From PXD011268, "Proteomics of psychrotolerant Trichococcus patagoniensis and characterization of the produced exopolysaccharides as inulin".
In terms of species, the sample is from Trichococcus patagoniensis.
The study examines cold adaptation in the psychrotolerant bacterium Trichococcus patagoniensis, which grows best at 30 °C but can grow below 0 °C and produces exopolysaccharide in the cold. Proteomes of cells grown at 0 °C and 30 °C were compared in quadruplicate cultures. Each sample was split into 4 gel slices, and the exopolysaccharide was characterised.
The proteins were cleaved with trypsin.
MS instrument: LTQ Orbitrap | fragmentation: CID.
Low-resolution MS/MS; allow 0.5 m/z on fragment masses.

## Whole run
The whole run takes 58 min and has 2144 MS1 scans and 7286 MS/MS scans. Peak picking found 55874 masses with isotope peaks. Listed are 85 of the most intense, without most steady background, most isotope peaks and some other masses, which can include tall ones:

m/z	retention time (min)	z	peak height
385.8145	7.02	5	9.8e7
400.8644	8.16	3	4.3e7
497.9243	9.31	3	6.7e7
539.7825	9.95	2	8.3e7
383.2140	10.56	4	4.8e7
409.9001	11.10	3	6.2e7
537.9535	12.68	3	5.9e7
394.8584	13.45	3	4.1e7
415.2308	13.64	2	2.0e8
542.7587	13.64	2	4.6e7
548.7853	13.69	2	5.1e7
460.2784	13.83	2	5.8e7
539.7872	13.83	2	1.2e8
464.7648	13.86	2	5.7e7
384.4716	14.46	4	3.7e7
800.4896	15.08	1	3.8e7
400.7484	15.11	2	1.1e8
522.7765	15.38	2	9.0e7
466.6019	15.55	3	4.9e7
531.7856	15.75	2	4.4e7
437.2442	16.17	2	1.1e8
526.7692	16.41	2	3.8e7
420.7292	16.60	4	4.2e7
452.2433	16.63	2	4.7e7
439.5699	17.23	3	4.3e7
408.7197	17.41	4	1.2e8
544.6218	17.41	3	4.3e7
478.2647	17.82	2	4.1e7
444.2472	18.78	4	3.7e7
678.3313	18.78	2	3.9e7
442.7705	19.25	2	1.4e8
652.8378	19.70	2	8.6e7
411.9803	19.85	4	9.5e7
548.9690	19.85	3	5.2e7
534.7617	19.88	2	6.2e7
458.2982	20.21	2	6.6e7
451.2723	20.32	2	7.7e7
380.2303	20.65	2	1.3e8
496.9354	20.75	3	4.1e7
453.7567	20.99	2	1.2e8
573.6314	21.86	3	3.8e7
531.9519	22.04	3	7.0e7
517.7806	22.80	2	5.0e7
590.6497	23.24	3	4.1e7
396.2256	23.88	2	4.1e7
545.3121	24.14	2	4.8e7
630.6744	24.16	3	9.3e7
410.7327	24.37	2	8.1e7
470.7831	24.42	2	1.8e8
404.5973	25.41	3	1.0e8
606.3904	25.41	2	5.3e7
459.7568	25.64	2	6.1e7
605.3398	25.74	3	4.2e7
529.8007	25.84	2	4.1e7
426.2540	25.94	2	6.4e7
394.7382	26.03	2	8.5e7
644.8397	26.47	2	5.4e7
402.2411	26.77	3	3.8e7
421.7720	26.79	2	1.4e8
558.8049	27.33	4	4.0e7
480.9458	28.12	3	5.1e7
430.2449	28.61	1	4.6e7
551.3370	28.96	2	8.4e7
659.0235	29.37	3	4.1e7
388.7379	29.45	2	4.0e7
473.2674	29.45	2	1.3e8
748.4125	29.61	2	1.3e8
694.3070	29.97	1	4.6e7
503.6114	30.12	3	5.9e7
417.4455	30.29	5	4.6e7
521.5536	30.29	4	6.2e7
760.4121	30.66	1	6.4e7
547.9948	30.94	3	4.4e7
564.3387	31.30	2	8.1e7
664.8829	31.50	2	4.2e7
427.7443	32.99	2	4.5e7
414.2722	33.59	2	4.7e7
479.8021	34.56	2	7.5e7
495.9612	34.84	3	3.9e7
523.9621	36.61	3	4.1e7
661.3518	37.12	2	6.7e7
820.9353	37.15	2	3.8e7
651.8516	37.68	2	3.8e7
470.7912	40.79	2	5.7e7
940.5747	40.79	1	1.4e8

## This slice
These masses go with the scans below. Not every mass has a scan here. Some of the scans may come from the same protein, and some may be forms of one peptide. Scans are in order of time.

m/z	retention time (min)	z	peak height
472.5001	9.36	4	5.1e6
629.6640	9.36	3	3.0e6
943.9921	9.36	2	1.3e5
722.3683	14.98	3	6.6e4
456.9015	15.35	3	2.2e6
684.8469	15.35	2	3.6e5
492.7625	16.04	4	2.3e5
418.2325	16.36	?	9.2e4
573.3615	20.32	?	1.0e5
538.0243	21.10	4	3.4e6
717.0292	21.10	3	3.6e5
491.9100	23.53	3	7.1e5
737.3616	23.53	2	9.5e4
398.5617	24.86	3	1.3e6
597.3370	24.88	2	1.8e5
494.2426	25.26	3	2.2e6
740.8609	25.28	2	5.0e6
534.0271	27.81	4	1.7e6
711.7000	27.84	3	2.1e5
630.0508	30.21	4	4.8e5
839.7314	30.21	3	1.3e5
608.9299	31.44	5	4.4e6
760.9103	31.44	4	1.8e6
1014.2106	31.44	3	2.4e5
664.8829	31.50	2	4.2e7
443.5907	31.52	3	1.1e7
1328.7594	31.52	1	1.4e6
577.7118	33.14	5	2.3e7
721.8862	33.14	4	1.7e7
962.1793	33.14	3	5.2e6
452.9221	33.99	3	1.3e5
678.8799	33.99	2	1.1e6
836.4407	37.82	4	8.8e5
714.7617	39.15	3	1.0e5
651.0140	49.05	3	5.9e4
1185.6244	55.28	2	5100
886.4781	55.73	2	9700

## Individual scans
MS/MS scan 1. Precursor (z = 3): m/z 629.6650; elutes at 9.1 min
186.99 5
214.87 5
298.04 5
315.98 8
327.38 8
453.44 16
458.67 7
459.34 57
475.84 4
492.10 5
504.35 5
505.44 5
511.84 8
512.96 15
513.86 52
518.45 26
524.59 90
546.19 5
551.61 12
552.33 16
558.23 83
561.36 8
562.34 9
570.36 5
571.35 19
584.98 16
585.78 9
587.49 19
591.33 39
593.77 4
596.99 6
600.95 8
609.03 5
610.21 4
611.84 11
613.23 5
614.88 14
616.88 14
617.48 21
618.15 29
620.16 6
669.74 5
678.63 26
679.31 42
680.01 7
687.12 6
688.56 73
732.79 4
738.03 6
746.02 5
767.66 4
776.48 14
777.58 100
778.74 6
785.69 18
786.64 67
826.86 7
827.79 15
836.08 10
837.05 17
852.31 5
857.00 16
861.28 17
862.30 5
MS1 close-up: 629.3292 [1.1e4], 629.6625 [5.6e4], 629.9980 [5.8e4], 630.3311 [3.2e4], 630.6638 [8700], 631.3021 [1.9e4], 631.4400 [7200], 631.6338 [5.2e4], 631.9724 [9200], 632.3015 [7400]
Candidates, best first:
- DVTPVPHN(deam)GC(cam)RPPKRR, 0.98
Source protein: Small ribosomal subunit protein uS11 (rpsK, A0A2T5IP70)
Explained peaks: {"298.04": "b3-H2O", "315.98": "b3", "327.38": "y5++", "459.34": "y3", "513.86": "y8++", "524.59": "y13+++", "571.35": "y9++", "591.33": "y15+++ or b6-H2O", "618.15": "b11++", "688.56": "y11++", "738.03": "y12++", "786.64": "y13++", "837.05": "y14++", "857.00": "b15++", "861.28": "b8", "862.30": "b8 M+1"}

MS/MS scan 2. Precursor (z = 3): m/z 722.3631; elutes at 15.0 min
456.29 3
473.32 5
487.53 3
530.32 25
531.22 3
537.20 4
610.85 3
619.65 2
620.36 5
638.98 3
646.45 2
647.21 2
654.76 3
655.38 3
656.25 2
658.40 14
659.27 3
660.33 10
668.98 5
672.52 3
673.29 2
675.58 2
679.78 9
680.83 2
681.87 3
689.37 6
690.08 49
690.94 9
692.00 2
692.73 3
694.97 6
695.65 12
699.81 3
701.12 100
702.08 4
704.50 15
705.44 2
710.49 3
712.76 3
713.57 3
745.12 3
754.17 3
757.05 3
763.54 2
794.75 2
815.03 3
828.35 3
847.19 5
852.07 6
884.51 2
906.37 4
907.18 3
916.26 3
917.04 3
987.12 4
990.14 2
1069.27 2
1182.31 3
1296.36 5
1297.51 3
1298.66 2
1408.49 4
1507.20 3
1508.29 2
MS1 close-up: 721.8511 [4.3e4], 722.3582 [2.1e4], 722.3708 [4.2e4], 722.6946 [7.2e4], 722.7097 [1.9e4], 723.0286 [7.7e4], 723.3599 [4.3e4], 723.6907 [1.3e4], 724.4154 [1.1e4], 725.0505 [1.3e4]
Candidates, best first:
- VSM(ox)ENGM(ox)KTVEVAVKGPGSGR, 0.99
Source protein: Small ribosomal subunit protein uS11 (rpsK, A0A2T5IP70)
Explained peaks: {"473.32": "y5", "530.32": "y6", "531.22": "y6 M+1", "658.40": "y7", "659.27": "y7 M+1", "660.33": "b12-H2O++ or y19+++", "704.50": "b13++", "847.19": "b16++", "852.07": "y17++", "990.14": "y19++"}

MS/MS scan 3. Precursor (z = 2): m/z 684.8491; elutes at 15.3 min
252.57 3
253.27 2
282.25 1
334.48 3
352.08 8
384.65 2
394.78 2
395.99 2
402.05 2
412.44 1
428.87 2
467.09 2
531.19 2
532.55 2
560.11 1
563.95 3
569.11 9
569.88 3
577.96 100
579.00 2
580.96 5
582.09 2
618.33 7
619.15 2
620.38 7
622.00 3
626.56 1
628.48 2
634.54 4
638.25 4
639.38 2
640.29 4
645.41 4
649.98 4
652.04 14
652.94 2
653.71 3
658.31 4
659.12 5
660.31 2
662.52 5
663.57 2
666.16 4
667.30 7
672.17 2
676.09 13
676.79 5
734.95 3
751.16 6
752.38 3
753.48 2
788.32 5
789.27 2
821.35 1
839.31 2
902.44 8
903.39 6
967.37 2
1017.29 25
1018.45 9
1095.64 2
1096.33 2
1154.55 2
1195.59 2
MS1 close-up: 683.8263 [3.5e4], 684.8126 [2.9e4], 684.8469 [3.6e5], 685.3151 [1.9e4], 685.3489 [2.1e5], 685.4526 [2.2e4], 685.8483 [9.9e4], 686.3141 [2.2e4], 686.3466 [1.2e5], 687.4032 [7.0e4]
Candidates, best first:
- TLHDNGLSEQVR, 0.99
Source protein: ATP phosphoribosyltransferase (hisG, A0A2T5IDA8)
Explained peaks: {"352.08": "b3", "467.09": "b4", "569.11": "y10-H2O++ or y10-NH3++", "577.96": "y10++", "618.33": "y5", "619.15": "y5 M+1", "638.25": "b6", "639.38": "b6 M+1", "751.16": "b7", "788.32": "y7", "789.27": "y7 M+1", "902.44": "y8", "903.39": "y8 M+1", "1017.29": "y9", "1018.45": "y9 M+1"}

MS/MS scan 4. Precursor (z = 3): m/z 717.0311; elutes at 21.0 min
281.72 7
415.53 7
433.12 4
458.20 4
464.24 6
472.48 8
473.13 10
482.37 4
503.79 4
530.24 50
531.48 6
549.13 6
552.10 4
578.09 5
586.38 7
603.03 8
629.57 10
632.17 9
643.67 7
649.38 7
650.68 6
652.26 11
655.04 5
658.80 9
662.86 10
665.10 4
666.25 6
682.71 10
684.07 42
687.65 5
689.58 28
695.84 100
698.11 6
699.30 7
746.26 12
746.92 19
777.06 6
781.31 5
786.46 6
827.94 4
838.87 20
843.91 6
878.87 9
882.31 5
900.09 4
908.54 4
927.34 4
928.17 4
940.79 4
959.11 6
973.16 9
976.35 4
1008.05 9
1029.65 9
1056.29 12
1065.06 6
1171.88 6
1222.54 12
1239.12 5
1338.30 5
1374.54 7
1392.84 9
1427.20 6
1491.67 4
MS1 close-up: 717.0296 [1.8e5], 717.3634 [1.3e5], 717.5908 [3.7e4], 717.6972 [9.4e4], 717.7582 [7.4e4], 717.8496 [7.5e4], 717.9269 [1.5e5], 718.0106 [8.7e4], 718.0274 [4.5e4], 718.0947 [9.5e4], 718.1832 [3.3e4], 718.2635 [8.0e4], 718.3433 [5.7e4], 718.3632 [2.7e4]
Against scan 2, the neutral mass is about 16.00 Da lighter. The peaks in common include scan 2's y5 and y6. Shifted by that mass, divided by the ion's charge: scan 2's b16++ to 838.87, y17++ to 843.91.
Candidates, best first:
- VSM(ox)ENGMKTVEVAVKGPGSGR, 0.98
Source protein: Small ribosomal subunit protein uS11 (rpsK, A0A2T5IP70)
Explained peaks: {"464.24": "y10++", "473.13": "y5", "530.24": "y6", "652.26": "b12-H2O++", "684.07": "y20+++ or y14-H2O++", "746.26": "b14++", "838.87": "b16++", "843.91": "y17++", "878.87": "b17-H2O++ or b17-NH3++", "908.54": "y18++", "927.34": "y10", "973.16": "y19-H2O++", "976.35": "b9-H2O", "1222.54": "b11", "1392.84": "b13", "1491.67": "b14"}

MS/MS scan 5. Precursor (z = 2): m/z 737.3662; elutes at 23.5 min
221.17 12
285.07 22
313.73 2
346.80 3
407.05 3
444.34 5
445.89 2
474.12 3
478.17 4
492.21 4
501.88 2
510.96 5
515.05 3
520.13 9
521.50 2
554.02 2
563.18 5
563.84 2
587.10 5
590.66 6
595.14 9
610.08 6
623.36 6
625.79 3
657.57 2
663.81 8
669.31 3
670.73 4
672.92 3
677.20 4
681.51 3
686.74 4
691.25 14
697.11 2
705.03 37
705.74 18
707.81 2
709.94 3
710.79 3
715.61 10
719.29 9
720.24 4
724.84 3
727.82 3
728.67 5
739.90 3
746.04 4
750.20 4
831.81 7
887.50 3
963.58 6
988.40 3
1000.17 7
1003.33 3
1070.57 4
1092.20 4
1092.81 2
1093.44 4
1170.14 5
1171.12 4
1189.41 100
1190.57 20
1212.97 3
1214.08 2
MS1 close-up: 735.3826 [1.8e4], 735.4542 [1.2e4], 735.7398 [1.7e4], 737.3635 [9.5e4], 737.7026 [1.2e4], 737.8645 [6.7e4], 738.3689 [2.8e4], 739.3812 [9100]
Candidates, best first:
- M(ox)HPEVNYIGIER, 0.99
Source protein: tRNA (guanine-N(7)-)-methyltransferase (trmB, A0A2T5IQW2)
Explained peaks: {"285.07": "b2", "474.12": "y4", "510.96": "b4", "520.13": "b9-H2O++", "587.10": "y5", "595.14": "y10++", "610.08": "b5", "663.81": "y11++", "750.20": "y6", "1000.17": "b8", "1189.41": "y10", "1190.57": "y10 M+1"}

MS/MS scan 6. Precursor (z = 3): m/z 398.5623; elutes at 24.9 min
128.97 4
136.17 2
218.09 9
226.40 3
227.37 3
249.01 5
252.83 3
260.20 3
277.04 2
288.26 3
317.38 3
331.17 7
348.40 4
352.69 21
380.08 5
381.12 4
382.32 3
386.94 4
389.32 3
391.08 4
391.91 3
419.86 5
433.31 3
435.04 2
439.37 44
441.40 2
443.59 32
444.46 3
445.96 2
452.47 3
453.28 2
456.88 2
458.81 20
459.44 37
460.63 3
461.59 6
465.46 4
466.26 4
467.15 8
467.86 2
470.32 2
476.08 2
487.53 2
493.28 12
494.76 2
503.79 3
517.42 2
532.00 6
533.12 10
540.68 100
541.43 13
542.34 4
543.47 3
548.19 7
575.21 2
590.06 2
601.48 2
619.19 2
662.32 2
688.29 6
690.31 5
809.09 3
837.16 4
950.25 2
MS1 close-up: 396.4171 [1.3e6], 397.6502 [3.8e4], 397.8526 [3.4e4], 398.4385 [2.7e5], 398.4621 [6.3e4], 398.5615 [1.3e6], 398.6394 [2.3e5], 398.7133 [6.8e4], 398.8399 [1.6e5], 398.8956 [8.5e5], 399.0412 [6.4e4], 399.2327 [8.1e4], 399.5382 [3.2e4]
Candidates, best first:
- IYRVEAAFPK, 0.99
Source protein: tRNA (guanine-N(7)-)-methyltransferase (trmB, A0A2T5IQW2)
Explained peaks: {"136.17": "imm. Y", "277.04": "b2", "433.31": "b3", "459.44": "y8++", "533.12": "y5", "540.68": "y9++", "662.32": "y6"}

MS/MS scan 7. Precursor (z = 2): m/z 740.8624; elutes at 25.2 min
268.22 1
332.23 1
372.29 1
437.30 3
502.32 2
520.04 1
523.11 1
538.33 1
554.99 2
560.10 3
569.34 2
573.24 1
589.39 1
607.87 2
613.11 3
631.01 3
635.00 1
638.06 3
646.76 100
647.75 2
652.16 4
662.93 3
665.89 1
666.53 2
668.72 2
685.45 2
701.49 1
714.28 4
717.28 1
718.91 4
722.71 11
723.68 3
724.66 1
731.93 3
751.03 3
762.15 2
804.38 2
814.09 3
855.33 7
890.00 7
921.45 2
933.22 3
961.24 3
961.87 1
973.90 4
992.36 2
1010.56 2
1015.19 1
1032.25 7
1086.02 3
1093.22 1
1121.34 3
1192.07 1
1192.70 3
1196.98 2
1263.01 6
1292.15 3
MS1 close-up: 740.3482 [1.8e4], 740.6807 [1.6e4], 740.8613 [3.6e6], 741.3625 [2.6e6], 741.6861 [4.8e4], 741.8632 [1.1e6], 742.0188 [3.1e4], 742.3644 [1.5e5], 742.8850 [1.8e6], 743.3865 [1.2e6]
Candidates, best first:
- STPYAAQMAAEAAAK, 0.99
Source protein: Small ribosomal subunit protein uS11 (rpsK, A0A2T5IP70)
Explained peaks: {"560.10": "y6", "613.11": "y7-H2O", "631.01": "y7", "646.76": "y13++", "718.91": "b7", "890.00": "y9", "961.24": "y10", "992.36": "b10", "1032.25": "y11", "1121.34": "b11"}

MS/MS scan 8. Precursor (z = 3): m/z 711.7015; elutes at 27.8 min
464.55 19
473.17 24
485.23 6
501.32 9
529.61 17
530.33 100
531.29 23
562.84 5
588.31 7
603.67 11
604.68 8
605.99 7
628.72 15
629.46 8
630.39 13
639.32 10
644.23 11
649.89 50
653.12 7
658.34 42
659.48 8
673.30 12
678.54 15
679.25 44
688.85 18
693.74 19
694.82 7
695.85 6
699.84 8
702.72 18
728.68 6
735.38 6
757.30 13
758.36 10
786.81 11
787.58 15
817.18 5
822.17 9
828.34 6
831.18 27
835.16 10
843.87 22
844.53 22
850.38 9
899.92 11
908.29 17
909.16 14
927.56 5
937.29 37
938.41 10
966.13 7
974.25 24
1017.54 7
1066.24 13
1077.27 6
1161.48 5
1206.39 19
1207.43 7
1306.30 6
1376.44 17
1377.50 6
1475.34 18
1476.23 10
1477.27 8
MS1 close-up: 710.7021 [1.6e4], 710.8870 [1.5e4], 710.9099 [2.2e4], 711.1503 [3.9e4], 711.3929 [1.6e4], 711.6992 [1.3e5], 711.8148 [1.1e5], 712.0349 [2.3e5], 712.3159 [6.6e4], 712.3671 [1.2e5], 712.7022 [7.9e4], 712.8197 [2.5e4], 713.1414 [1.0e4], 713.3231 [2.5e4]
Compared with scan 4, this peptide measures about 15.99 Da lighter. Recurring here: that scan's y5, y6, y10, y10++ and y17++. Moved by the same mass, divided by the ion's charge: that scan's b11 to 1206.39, b13 to 1376.44, b16++ to 831.18.
Candidates, best first:
- VSMENGMKTVEVAVKGPGSGR, 0.99
Source protein: Small ribosomal subunit protein uS11 (rpsK, A0A2T5IP70)
Explained peaks: {"464.55": "y10++", "473.17": "y5", "530.33": "y6", "531.29": "y6 M+1", "603.67": "b11++", "628.72": "y13++", "649.89": "y19+++", "653.12": "b12++", "658.34": "y7", "659.48": "y7 M+1", "688.85": "b13++", "757.30": "y8", "786.81": "y16++", "828.34": "y9", "831.18": "b16++", "843.87": "y17++", "908.29": "y18++ or b18++", "927.56": "y10", "974.25": "y19++", "1017.54": "y20++", "1077.27": "b10", "1206.39": "b11", "1207.43": "b11 M+1", "1376.44": "b13", "1377.50": "b13 M+1"}

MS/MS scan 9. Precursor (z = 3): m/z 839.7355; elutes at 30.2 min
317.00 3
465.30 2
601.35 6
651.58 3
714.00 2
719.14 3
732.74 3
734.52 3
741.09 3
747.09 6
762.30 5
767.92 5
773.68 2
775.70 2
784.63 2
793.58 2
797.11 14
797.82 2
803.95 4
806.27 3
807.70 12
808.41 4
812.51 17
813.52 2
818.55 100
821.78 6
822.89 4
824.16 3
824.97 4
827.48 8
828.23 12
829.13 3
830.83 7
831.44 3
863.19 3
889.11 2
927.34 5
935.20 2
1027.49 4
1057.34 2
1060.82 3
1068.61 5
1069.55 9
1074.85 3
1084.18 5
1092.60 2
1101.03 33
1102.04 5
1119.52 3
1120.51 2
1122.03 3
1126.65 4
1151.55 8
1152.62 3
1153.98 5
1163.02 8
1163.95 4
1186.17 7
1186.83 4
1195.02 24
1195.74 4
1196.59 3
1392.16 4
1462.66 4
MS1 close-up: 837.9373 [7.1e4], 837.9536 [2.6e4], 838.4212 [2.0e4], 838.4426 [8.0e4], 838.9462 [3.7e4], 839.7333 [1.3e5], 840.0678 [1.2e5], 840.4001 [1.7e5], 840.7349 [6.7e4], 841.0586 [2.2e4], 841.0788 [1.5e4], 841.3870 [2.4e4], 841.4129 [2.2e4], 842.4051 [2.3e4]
Candidates, best first:
- KSTPYAAQMAAEAAAKVSM(ox)ENGM(ox)K, 0.95
Source protein: Small ribosomal subunit protein uS11 (rpsK, A0A2T5IP70)
Explained peaks: {"317.00": "b3", "465.30": "y4", "797.11": "y23+++", "828.23": "y7", "829.13": "y7 M+1", "889.11": "b18++", "927.34": "y8", "1084.18": "b21++", "1101.03": "y21++", "1126.65": "y10", "1151.55": "y22++", "1195.02": "y23++", "1462.66": "b15"}

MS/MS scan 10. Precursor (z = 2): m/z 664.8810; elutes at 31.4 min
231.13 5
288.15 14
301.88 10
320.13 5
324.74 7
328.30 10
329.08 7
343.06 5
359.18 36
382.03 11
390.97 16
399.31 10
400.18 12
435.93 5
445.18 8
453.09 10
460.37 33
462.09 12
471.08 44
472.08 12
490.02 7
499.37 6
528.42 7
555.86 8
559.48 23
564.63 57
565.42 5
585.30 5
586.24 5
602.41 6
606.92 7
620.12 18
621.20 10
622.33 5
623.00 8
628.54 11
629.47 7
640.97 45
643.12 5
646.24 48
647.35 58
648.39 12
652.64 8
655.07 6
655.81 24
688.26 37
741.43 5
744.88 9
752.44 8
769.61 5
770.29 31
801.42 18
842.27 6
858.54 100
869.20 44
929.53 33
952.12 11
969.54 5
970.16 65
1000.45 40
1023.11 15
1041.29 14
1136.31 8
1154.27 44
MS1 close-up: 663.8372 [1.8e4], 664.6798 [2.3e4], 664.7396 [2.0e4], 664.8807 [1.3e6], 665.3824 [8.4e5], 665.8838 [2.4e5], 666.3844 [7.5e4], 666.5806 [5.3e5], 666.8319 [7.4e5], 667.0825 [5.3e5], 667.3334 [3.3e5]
Candidates, best first:
- SLQAAGLEVTAIR, 0.99
Source protein: Small ribosomal subunit protein uS11 (rpsK, A0A2T5IP70)
Explained peaks: {"288.15": "y2", "359.18": "y3", "382.03": "b4-H2O", "400.18": "b4", "453.09": "b5-H2O", "460.37": "y4", "471.08": "b5", "472.08": "b5 M+1", "555.86": "y11-H2O++", "559.48": "y5", "564.63": "y11++", "655.81": "prec-H2O++", "688.26": "y6", "752.44": "b8-H2O", "770.29": "b8", "801.42": "y7", "858.54": "y8", "869.20": "b9", "929.53": "y9", "970.16": "b10", "1000.45": "y10", "1041.29": "b11"}

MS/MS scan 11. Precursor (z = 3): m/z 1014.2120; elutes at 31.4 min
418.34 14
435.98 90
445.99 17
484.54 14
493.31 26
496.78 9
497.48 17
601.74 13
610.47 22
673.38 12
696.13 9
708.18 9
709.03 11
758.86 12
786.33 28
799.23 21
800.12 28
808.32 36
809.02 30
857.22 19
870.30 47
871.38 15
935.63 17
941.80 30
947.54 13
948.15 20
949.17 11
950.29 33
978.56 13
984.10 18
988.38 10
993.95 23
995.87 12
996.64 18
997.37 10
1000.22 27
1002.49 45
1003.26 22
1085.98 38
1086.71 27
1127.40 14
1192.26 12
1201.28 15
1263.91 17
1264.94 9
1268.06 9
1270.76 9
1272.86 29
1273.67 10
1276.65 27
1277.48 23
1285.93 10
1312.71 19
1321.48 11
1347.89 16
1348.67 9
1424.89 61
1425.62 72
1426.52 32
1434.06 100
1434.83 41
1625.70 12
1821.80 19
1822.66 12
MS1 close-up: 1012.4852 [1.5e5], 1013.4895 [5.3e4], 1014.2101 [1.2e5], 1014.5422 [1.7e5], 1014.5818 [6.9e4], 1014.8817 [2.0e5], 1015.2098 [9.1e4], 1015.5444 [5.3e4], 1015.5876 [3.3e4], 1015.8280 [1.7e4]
Candidates, best first:
- SLQAAGLEVTAIRDVTPVPHN(deam)GC(cam)RPPKR, 0.90
Source protein: Small ribosomal subunit protein uS11 (rpsK, A0A2T5IP70)
Explained peaks: {"435.98": "y7++", "493.31": "y8++", "497.48": "y4", "610.47": "y10++", "758.86": "y13++", "808.32": "y14++", "870.30": "y7", "871.38": "y7 M+1", "1085.98": "b21++", "1263.91": "b24-H2O++", "1272.86": "b24++", "1285.93": "y23++", "1321.48": "y24++ or b25++", "1347.89": "y25-H2O++", "1424.89": "b27-H2O++", "1425.62": "b14", "1426.52": "b14 M+1", "1434.06": "b27++", "1625.70": "b16"}

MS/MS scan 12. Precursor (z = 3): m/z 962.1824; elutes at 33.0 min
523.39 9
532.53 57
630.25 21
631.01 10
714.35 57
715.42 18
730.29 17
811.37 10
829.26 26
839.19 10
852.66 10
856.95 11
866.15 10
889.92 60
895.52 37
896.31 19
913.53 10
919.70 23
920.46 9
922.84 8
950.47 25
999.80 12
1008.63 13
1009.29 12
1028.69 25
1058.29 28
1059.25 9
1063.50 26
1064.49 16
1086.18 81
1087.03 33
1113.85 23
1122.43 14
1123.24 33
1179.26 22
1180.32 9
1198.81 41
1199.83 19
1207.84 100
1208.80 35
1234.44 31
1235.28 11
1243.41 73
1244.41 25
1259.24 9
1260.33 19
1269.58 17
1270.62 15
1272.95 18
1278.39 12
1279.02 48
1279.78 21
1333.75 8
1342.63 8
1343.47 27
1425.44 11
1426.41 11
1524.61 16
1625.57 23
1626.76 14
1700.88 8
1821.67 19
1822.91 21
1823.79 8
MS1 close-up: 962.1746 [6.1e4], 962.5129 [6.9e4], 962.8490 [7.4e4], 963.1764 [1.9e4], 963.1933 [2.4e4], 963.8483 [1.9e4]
Relative to scan 11, this peptide measures about 156.09 Da lighter. Shared peaks include scan 11's b21++ and b24++. Moved by the same mass, divided by the ion's charge: scan 11's y7 to 714.35 (y6 here), y10++ to 532.53 (y9++ here), y14++ to 730.29 (y13++ here), y23++ to 1207.84 (y22++ here).
Candidates, best first:
- SLQAAGLEVTAIRDVTPVPHN(deam)GC(cam)RPPK, 0.98
Source protein: Small ribosomal subunit protein uS11 (rpsK, A0A2T5IP70)
Explained peaks: {"532.53": "y9++", "630.25": "y11++", "714.35": "y6", "715.42": "y6 M+1", "730.29": "y13++", "811.37": "y7-H2O", "829.26": "y7", "856.95": "y15-H2O++", "866.15": "y15++", "895.52": "y25+++", "913.53": "y16-H2O++ or b26+++", "922.84": "y16++", "1008.63": "y18++", "1028.69": "b20++", "1058.29": "y19++", "1063.50": "y9", "1064.49": "y9 M+1", "1086.18": "b21++", "1122.43": "y20++", "1179.26": "y21++", "1198.81": "y22-H2O++", "1207.84": "y22++", "1243.41": "y23++", "1272.95": "b24++", "1279.02": "y24++", "1333.75": "y25-H2O++", "1342.63": "y25++ or y12-H2O", "1524.61": "b15"}

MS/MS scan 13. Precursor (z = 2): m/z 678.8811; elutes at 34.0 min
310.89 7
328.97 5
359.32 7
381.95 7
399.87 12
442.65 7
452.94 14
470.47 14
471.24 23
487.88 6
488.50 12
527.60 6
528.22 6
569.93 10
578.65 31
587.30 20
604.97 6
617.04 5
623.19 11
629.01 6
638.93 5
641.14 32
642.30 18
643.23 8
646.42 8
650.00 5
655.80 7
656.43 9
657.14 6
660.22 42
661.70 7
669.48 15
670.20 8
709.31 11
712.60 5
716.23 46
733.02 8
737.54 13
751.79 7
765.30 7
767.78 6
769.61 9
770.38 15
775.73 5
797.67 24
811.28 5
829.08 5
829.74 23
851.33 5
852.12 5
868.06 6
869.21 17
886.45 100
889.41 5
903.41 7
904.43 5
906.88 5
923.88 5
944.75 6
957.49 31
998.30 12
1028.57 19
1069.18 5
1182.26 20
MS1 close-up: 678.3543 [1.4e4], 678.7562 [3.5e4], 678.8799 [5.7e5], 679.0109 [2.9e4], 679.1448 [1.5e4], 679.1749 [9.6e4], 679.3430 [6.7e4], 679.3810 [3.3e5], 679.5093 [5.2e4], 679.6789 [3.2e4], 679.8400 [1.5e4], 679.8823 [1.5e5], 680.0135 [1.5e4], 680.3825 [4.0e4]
Against scan 10, the neutral mass is about 28.00 Da heavier. The peaks in common include that scan's b5, b8 and y3. Shifted by that mass: scan 10's b10 to 998.30, y5 to 587.30, y6 to 716.23, y8 to 886.45, y9 to 957.49.
Candidates, best first:
- SLQAAGLEVT(fo)AIR, 0.90
Source protein: Small ribosomal subunit protein uS11 (rpsK, A0A2T5IP70)
Explained peaks: {"328.97": "b3", "359.32": "y3", "471.24": "b5", "528.22": "b6", "569.93": "y11-H2O++", "578.65": "y11++", "587.30": "y5", "623.19": "b7-H2O", "641.14": "b7", "642.30": "b7 M+1", "716.23": "y6", "770.38": "b8", "811.28": "y7-H2O", "851.33": "b9-H2O", "886.45": "y8", "957.49": "y9", "998.30": "b10", "1028.57": "y10"}

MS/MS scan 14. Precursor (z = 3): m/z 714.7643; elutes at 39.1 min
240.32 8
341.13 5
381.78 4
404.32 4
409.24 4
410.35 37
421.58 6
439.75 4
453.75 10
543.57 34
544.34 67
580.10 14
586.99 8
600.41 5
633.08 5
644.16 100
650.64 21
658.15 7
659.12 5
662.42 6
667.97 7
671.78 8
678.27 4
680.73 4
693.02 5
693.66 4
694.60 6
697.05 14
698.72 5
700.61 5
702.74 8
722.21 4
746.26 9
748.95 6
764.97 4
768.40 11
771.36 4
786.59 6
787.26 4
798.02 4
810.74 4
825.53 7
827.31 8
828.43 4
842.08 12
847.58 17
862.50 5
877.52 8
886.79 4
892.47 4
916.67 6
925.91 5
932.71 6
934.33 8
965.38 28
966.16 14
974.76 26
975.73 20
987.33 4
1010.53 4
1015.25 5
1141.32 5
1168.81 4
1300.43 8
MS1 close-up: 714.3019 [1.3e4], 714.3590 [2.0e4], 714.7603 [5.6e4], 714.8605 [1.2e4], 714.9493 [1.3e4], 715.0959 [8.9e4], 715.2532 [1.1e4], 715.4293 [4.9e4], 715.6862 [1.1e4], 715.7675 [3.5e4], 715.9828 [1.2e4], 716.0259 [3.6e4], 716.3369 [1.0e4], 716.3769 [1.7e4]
Candidates, best first:
- IVPALLDRPEPVPVIVGTTR, 0.95
Source protein: Peptidase C39-like protein (C8U37_10557, A0A2T5IMZ4)
Explained peaks: {"421.58": "y8++", "543.57": "b10-H2O++", "644.16": "y18+++", "650.64": "b12++", "722.21": "b7", "748.95": "b14++", "768.40": "y14++", "842.08": "y8", "934.33": "b18++", "965.38": "y18++", "1300.43": "b12"}

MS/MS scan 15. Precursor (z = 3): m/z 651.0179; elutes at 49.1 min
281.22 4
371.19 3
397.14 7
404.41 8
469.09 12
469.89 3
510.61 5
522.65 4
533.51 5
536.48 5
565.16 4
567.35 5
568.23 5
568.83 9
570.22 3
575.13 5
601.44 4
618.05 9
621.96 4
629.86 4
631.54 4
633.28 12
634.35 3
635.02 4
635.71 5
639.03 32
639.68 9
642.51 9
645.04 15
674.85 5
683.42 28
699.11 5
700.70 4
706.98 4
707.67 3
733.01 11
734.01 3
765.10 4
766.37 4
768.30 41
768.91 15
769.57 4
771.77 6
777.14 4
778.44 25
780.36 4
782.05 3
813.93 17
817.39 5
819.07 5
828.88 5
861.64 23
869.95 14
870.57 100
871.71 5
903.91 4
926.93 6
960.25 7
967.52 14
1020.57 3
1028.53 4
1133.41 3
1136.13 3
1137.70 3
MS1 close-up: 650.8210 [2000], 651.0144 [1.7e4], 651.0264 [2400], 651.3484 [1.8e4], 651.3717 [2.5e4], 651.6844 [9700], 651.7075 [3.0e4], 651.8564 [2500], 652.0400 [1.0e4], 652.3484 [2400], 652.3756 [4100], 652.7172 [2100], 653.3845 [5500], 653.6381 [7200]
Candidates, best first:
- QTSVAVMTLDKMIESGLK, 0.99
Source protein: tRNA (guanine-N(7)-)-methyltransferase (trmB, A0A2T5IQW2)
Explained peaks: {"404.41": "y4", "469.09": "b5-H2O", "567.35": "y10++", "618.05": "y11++", "683.42": "y12++", "733.01": "y13++", "768.30": "y14++", "861.64": "y16++", "1020.57": "y9", "1028.53": "b10-H2O"}

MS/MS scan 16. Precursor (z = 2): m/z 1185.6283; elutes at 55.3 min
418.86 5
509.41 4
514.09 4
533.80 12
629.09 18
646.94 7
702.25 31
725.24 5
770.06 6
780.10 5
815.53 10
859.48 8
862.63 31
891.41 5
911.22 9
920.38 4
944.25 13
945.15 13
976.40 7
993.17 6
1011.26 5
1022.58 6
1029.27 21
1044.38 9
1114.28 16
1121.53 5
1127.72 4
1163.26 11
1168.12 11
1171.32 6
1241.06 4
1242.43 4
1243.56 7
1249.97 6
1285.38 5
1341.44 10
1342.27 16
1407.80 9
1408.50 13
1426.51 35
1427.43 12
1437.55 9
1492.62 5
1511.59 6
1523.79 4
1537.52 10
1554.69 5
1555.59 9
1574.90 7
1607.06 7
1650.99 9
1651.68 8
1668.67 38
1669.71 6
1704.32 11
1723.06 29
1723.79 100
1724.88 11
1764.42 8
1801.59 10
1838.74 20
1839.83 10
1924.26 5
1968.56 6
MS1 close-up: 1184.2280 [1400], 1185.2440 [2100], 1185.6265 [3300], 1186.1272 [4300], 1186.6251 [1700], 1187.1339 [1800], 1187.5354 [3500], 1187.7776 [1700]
Candidates, best first:
- GTFIIDPDGIVQAVEINADGIGR, 0.99
Source protein: Alkyl hydroperoxide reductase C (C8U37_1081, A0A2T5IKS8)
Explained peaks: {"418.86": "b4", "514.09": "b5-H2O", "629.09": "b6-H2O", "646.94": "b6", "702.25": "y7", "815.53": "y8", "859.48": "b8", "862.63": "y17++", "944.25": "y9", "976.40": "y19++", "1011.26": "b10-H2O", "1029.27": "b10", "1114.28": "y11", "1242.43": "y12", "1341.44": "y13", "1408.50": "b14-H2O", "1426.51": "b14", "1427.43": "b14 M+1", "1437.55": "y14-NH3", "1511.59": "y15", "1537.52": "b15-H2O", "1555.59": "b15", "1651.68": "b16-NH3", "1668.67": "b16", "1669.71": "b16 M+1", "1723.79": "y17", "1724.88": "y17 M+1", "1838.74": "y18", "1839.83": "y18 M+1", "1968.56": "b19"}

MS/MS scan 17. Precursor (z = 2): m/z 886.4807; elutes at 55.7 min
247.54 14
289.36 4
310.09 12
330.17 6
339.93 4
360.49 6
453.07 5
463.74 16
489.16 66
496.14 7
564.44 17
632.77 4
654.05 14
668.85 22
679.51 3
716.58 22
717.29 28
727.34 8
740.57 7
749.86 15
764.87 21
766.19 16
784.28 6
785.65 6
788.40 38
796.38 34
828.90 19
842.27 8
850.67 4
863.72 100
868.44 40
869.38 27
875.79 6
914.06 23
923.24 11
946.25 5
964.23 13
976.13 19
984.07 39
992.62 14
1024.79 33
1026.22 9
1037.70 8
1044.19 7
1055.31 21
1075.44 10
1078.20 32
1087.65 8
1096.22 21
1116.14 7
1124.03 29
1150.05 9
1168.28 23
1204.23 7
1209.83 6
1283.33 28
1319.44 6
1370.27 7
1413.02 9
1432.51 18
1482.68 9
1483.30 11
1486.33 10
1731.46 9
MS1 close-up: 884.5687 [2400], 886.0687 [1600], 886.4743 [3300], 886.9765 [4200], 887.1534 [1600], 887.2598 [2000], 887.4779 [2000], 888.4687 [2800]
Candidates, best first:
- ILLLDEVTSALDEANR, 0.99
Source protein: Putative ABC transport system ATP-binding protein (C8U37_1236, A0A2T5IBQ2)
Explained peaks: {"339.93": "b3", "453.07": "b4", "489.16": "y4", "716.58": "y13++", "717.29": "y6", "788.40": "y7", "796.38": "b7", "976.13": "y9", "984.07": "b9", "1055.31": "b10", "1075.44": "y10", "1168.28": "b11", "1204.23": "y11", "1283.33": "b12", "1319.44": "y12", "1432.51": "y13"}

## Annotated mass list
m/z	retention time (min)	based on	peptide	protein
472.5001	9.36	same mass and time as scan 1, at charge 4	DVTPVPHN(deam)GC(cam)RPPKRR	rpsK
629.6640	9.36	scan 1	DVTPVPHN(deam)GC(cam)RPPKRR	rpsK
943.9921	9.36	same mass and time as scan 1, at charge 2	DVTPVPHN(deam)GC(cam)RPPKRR	rpsK
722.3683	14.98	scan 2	VSM(ox)ENGM(ox)KTVEVAVKGPGSGR	rpsK
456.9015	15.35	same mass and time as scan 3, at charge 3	TLHDNGLSEQVR	hisG
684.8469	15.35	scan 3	TLHDNGLSEQVR	hisG
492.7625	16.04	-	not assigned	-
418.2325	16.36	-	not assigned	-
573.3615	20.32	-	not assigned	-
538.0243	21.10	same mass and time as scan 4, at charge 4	VSM(ox)ENGMKTVEVAVKGPGSGR	rpsK
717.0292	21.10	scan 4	VSM(ox)ENGMKTVEVAVKGPGSGR	rpsK
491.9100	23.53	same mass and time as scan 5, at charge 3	M(ox)HPEVNYIGIER	trmB
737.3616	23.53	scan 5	M(ox)HPEVNYIGIER	trmB
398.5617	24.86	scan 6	IYRVEAAFPK	trmB
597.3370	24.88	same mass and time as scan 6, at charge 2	IYRVEAAFPK	trmB
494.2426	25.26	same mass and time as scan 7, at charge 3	STPYAAQMAAEAAAK	rpsK
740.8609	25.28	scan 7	STPYAAQMAAEAAAK	rpsK
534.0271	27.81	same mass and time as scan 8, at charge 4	VSMENGMKTVEVAVKGPGSGR	rpsK
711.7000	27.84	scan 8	VSMENGMKTVEVAVKGPGSGR	rpsK
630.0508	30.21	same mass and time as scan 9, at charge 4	KSTPYAAQMAAEAAAKVSM(ox)ENGM(ox)K	rpsK
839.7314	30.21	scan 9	KSTPYAAQMAAEAAAKVSM(ox)ENGM(ox)K	rpsK
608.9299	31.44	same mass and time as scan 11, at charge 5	SLQAAGLEVTAIRDVTPVPHN(deam)GC(cam)RPPKR	rpsK
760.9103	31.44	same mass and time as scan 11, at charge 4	SLQAAGLEVTAIRDVTPVPHN(deam)GC(cam)RPPKR	rpsK
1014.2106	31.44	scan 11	SLQAAGLEVTAIRDVTPVPHN(deam)GC(cam)RPPKR	rpsK
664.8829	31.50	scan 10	SLQAAGLEVTAIR	rpsK
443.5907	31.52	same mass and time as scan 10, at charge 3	SLQAAGLEVTAIR	rpsK
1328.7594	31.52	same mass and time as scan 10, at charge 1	SLQAAGLEVTAIR	rpsK
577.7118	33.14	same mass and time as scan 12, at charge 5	SLQAAGLEVTAIRDVTPVPHN(deam)GC(cam)RPPK	rpsK
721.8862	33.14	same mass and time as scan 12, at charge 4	SLQAAGLEVTAIRDVTPVPHN(deam)GC(cam)RPPK	rpsK
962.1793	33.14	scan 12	SLQAAGLEVTAIRDVTPVPHN(deam)GC(cam)RPPK	rpsK
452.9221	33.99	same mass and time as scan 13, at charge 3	SLQAAGLEVT(fo)AIR	rpsK
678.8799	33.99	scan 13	SLQAAGLEVT(fo)AIR	rpsK
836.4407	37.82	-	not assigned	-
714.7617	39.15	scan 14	IVPALLDRPEPVPVIVGTTR	Peptidase C39-like protein (A0A2T5IMZ4)
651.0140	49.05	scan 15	QTSVAVMTLDKMIESGLK	trmB
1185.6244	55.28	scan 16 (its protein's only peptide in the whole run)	GTFIIDPDGIVQAVEINADGIGR	Alkyl hydroperoxide reductase C (A0A2T5IKS8) (rests on one peptide)
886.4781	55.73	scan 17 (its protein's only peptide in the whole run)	ILLLDEVTSALDEANR	Putative ABC transport system ATP-binding protein (A0A2T5IBQ2) (rests on one peptide)

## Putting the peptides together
- Scans 1, 2, 4, 7, 8, 9, 10, 11, 12 and 13: 7 peptides of Small ribosomal subunit protein uS11 (rpsK, A0A2T5IP70). These scans cover residues 56-92 and 98-126 of its 128 residues.
- Scans 5, 6 and 15: 3 peptides of tRNA (guanine-N(7)-)-methyltransferase (trmB, A0A2T5IQW2). These scans cover residues 59-88 and 204-213 of its 221 residues.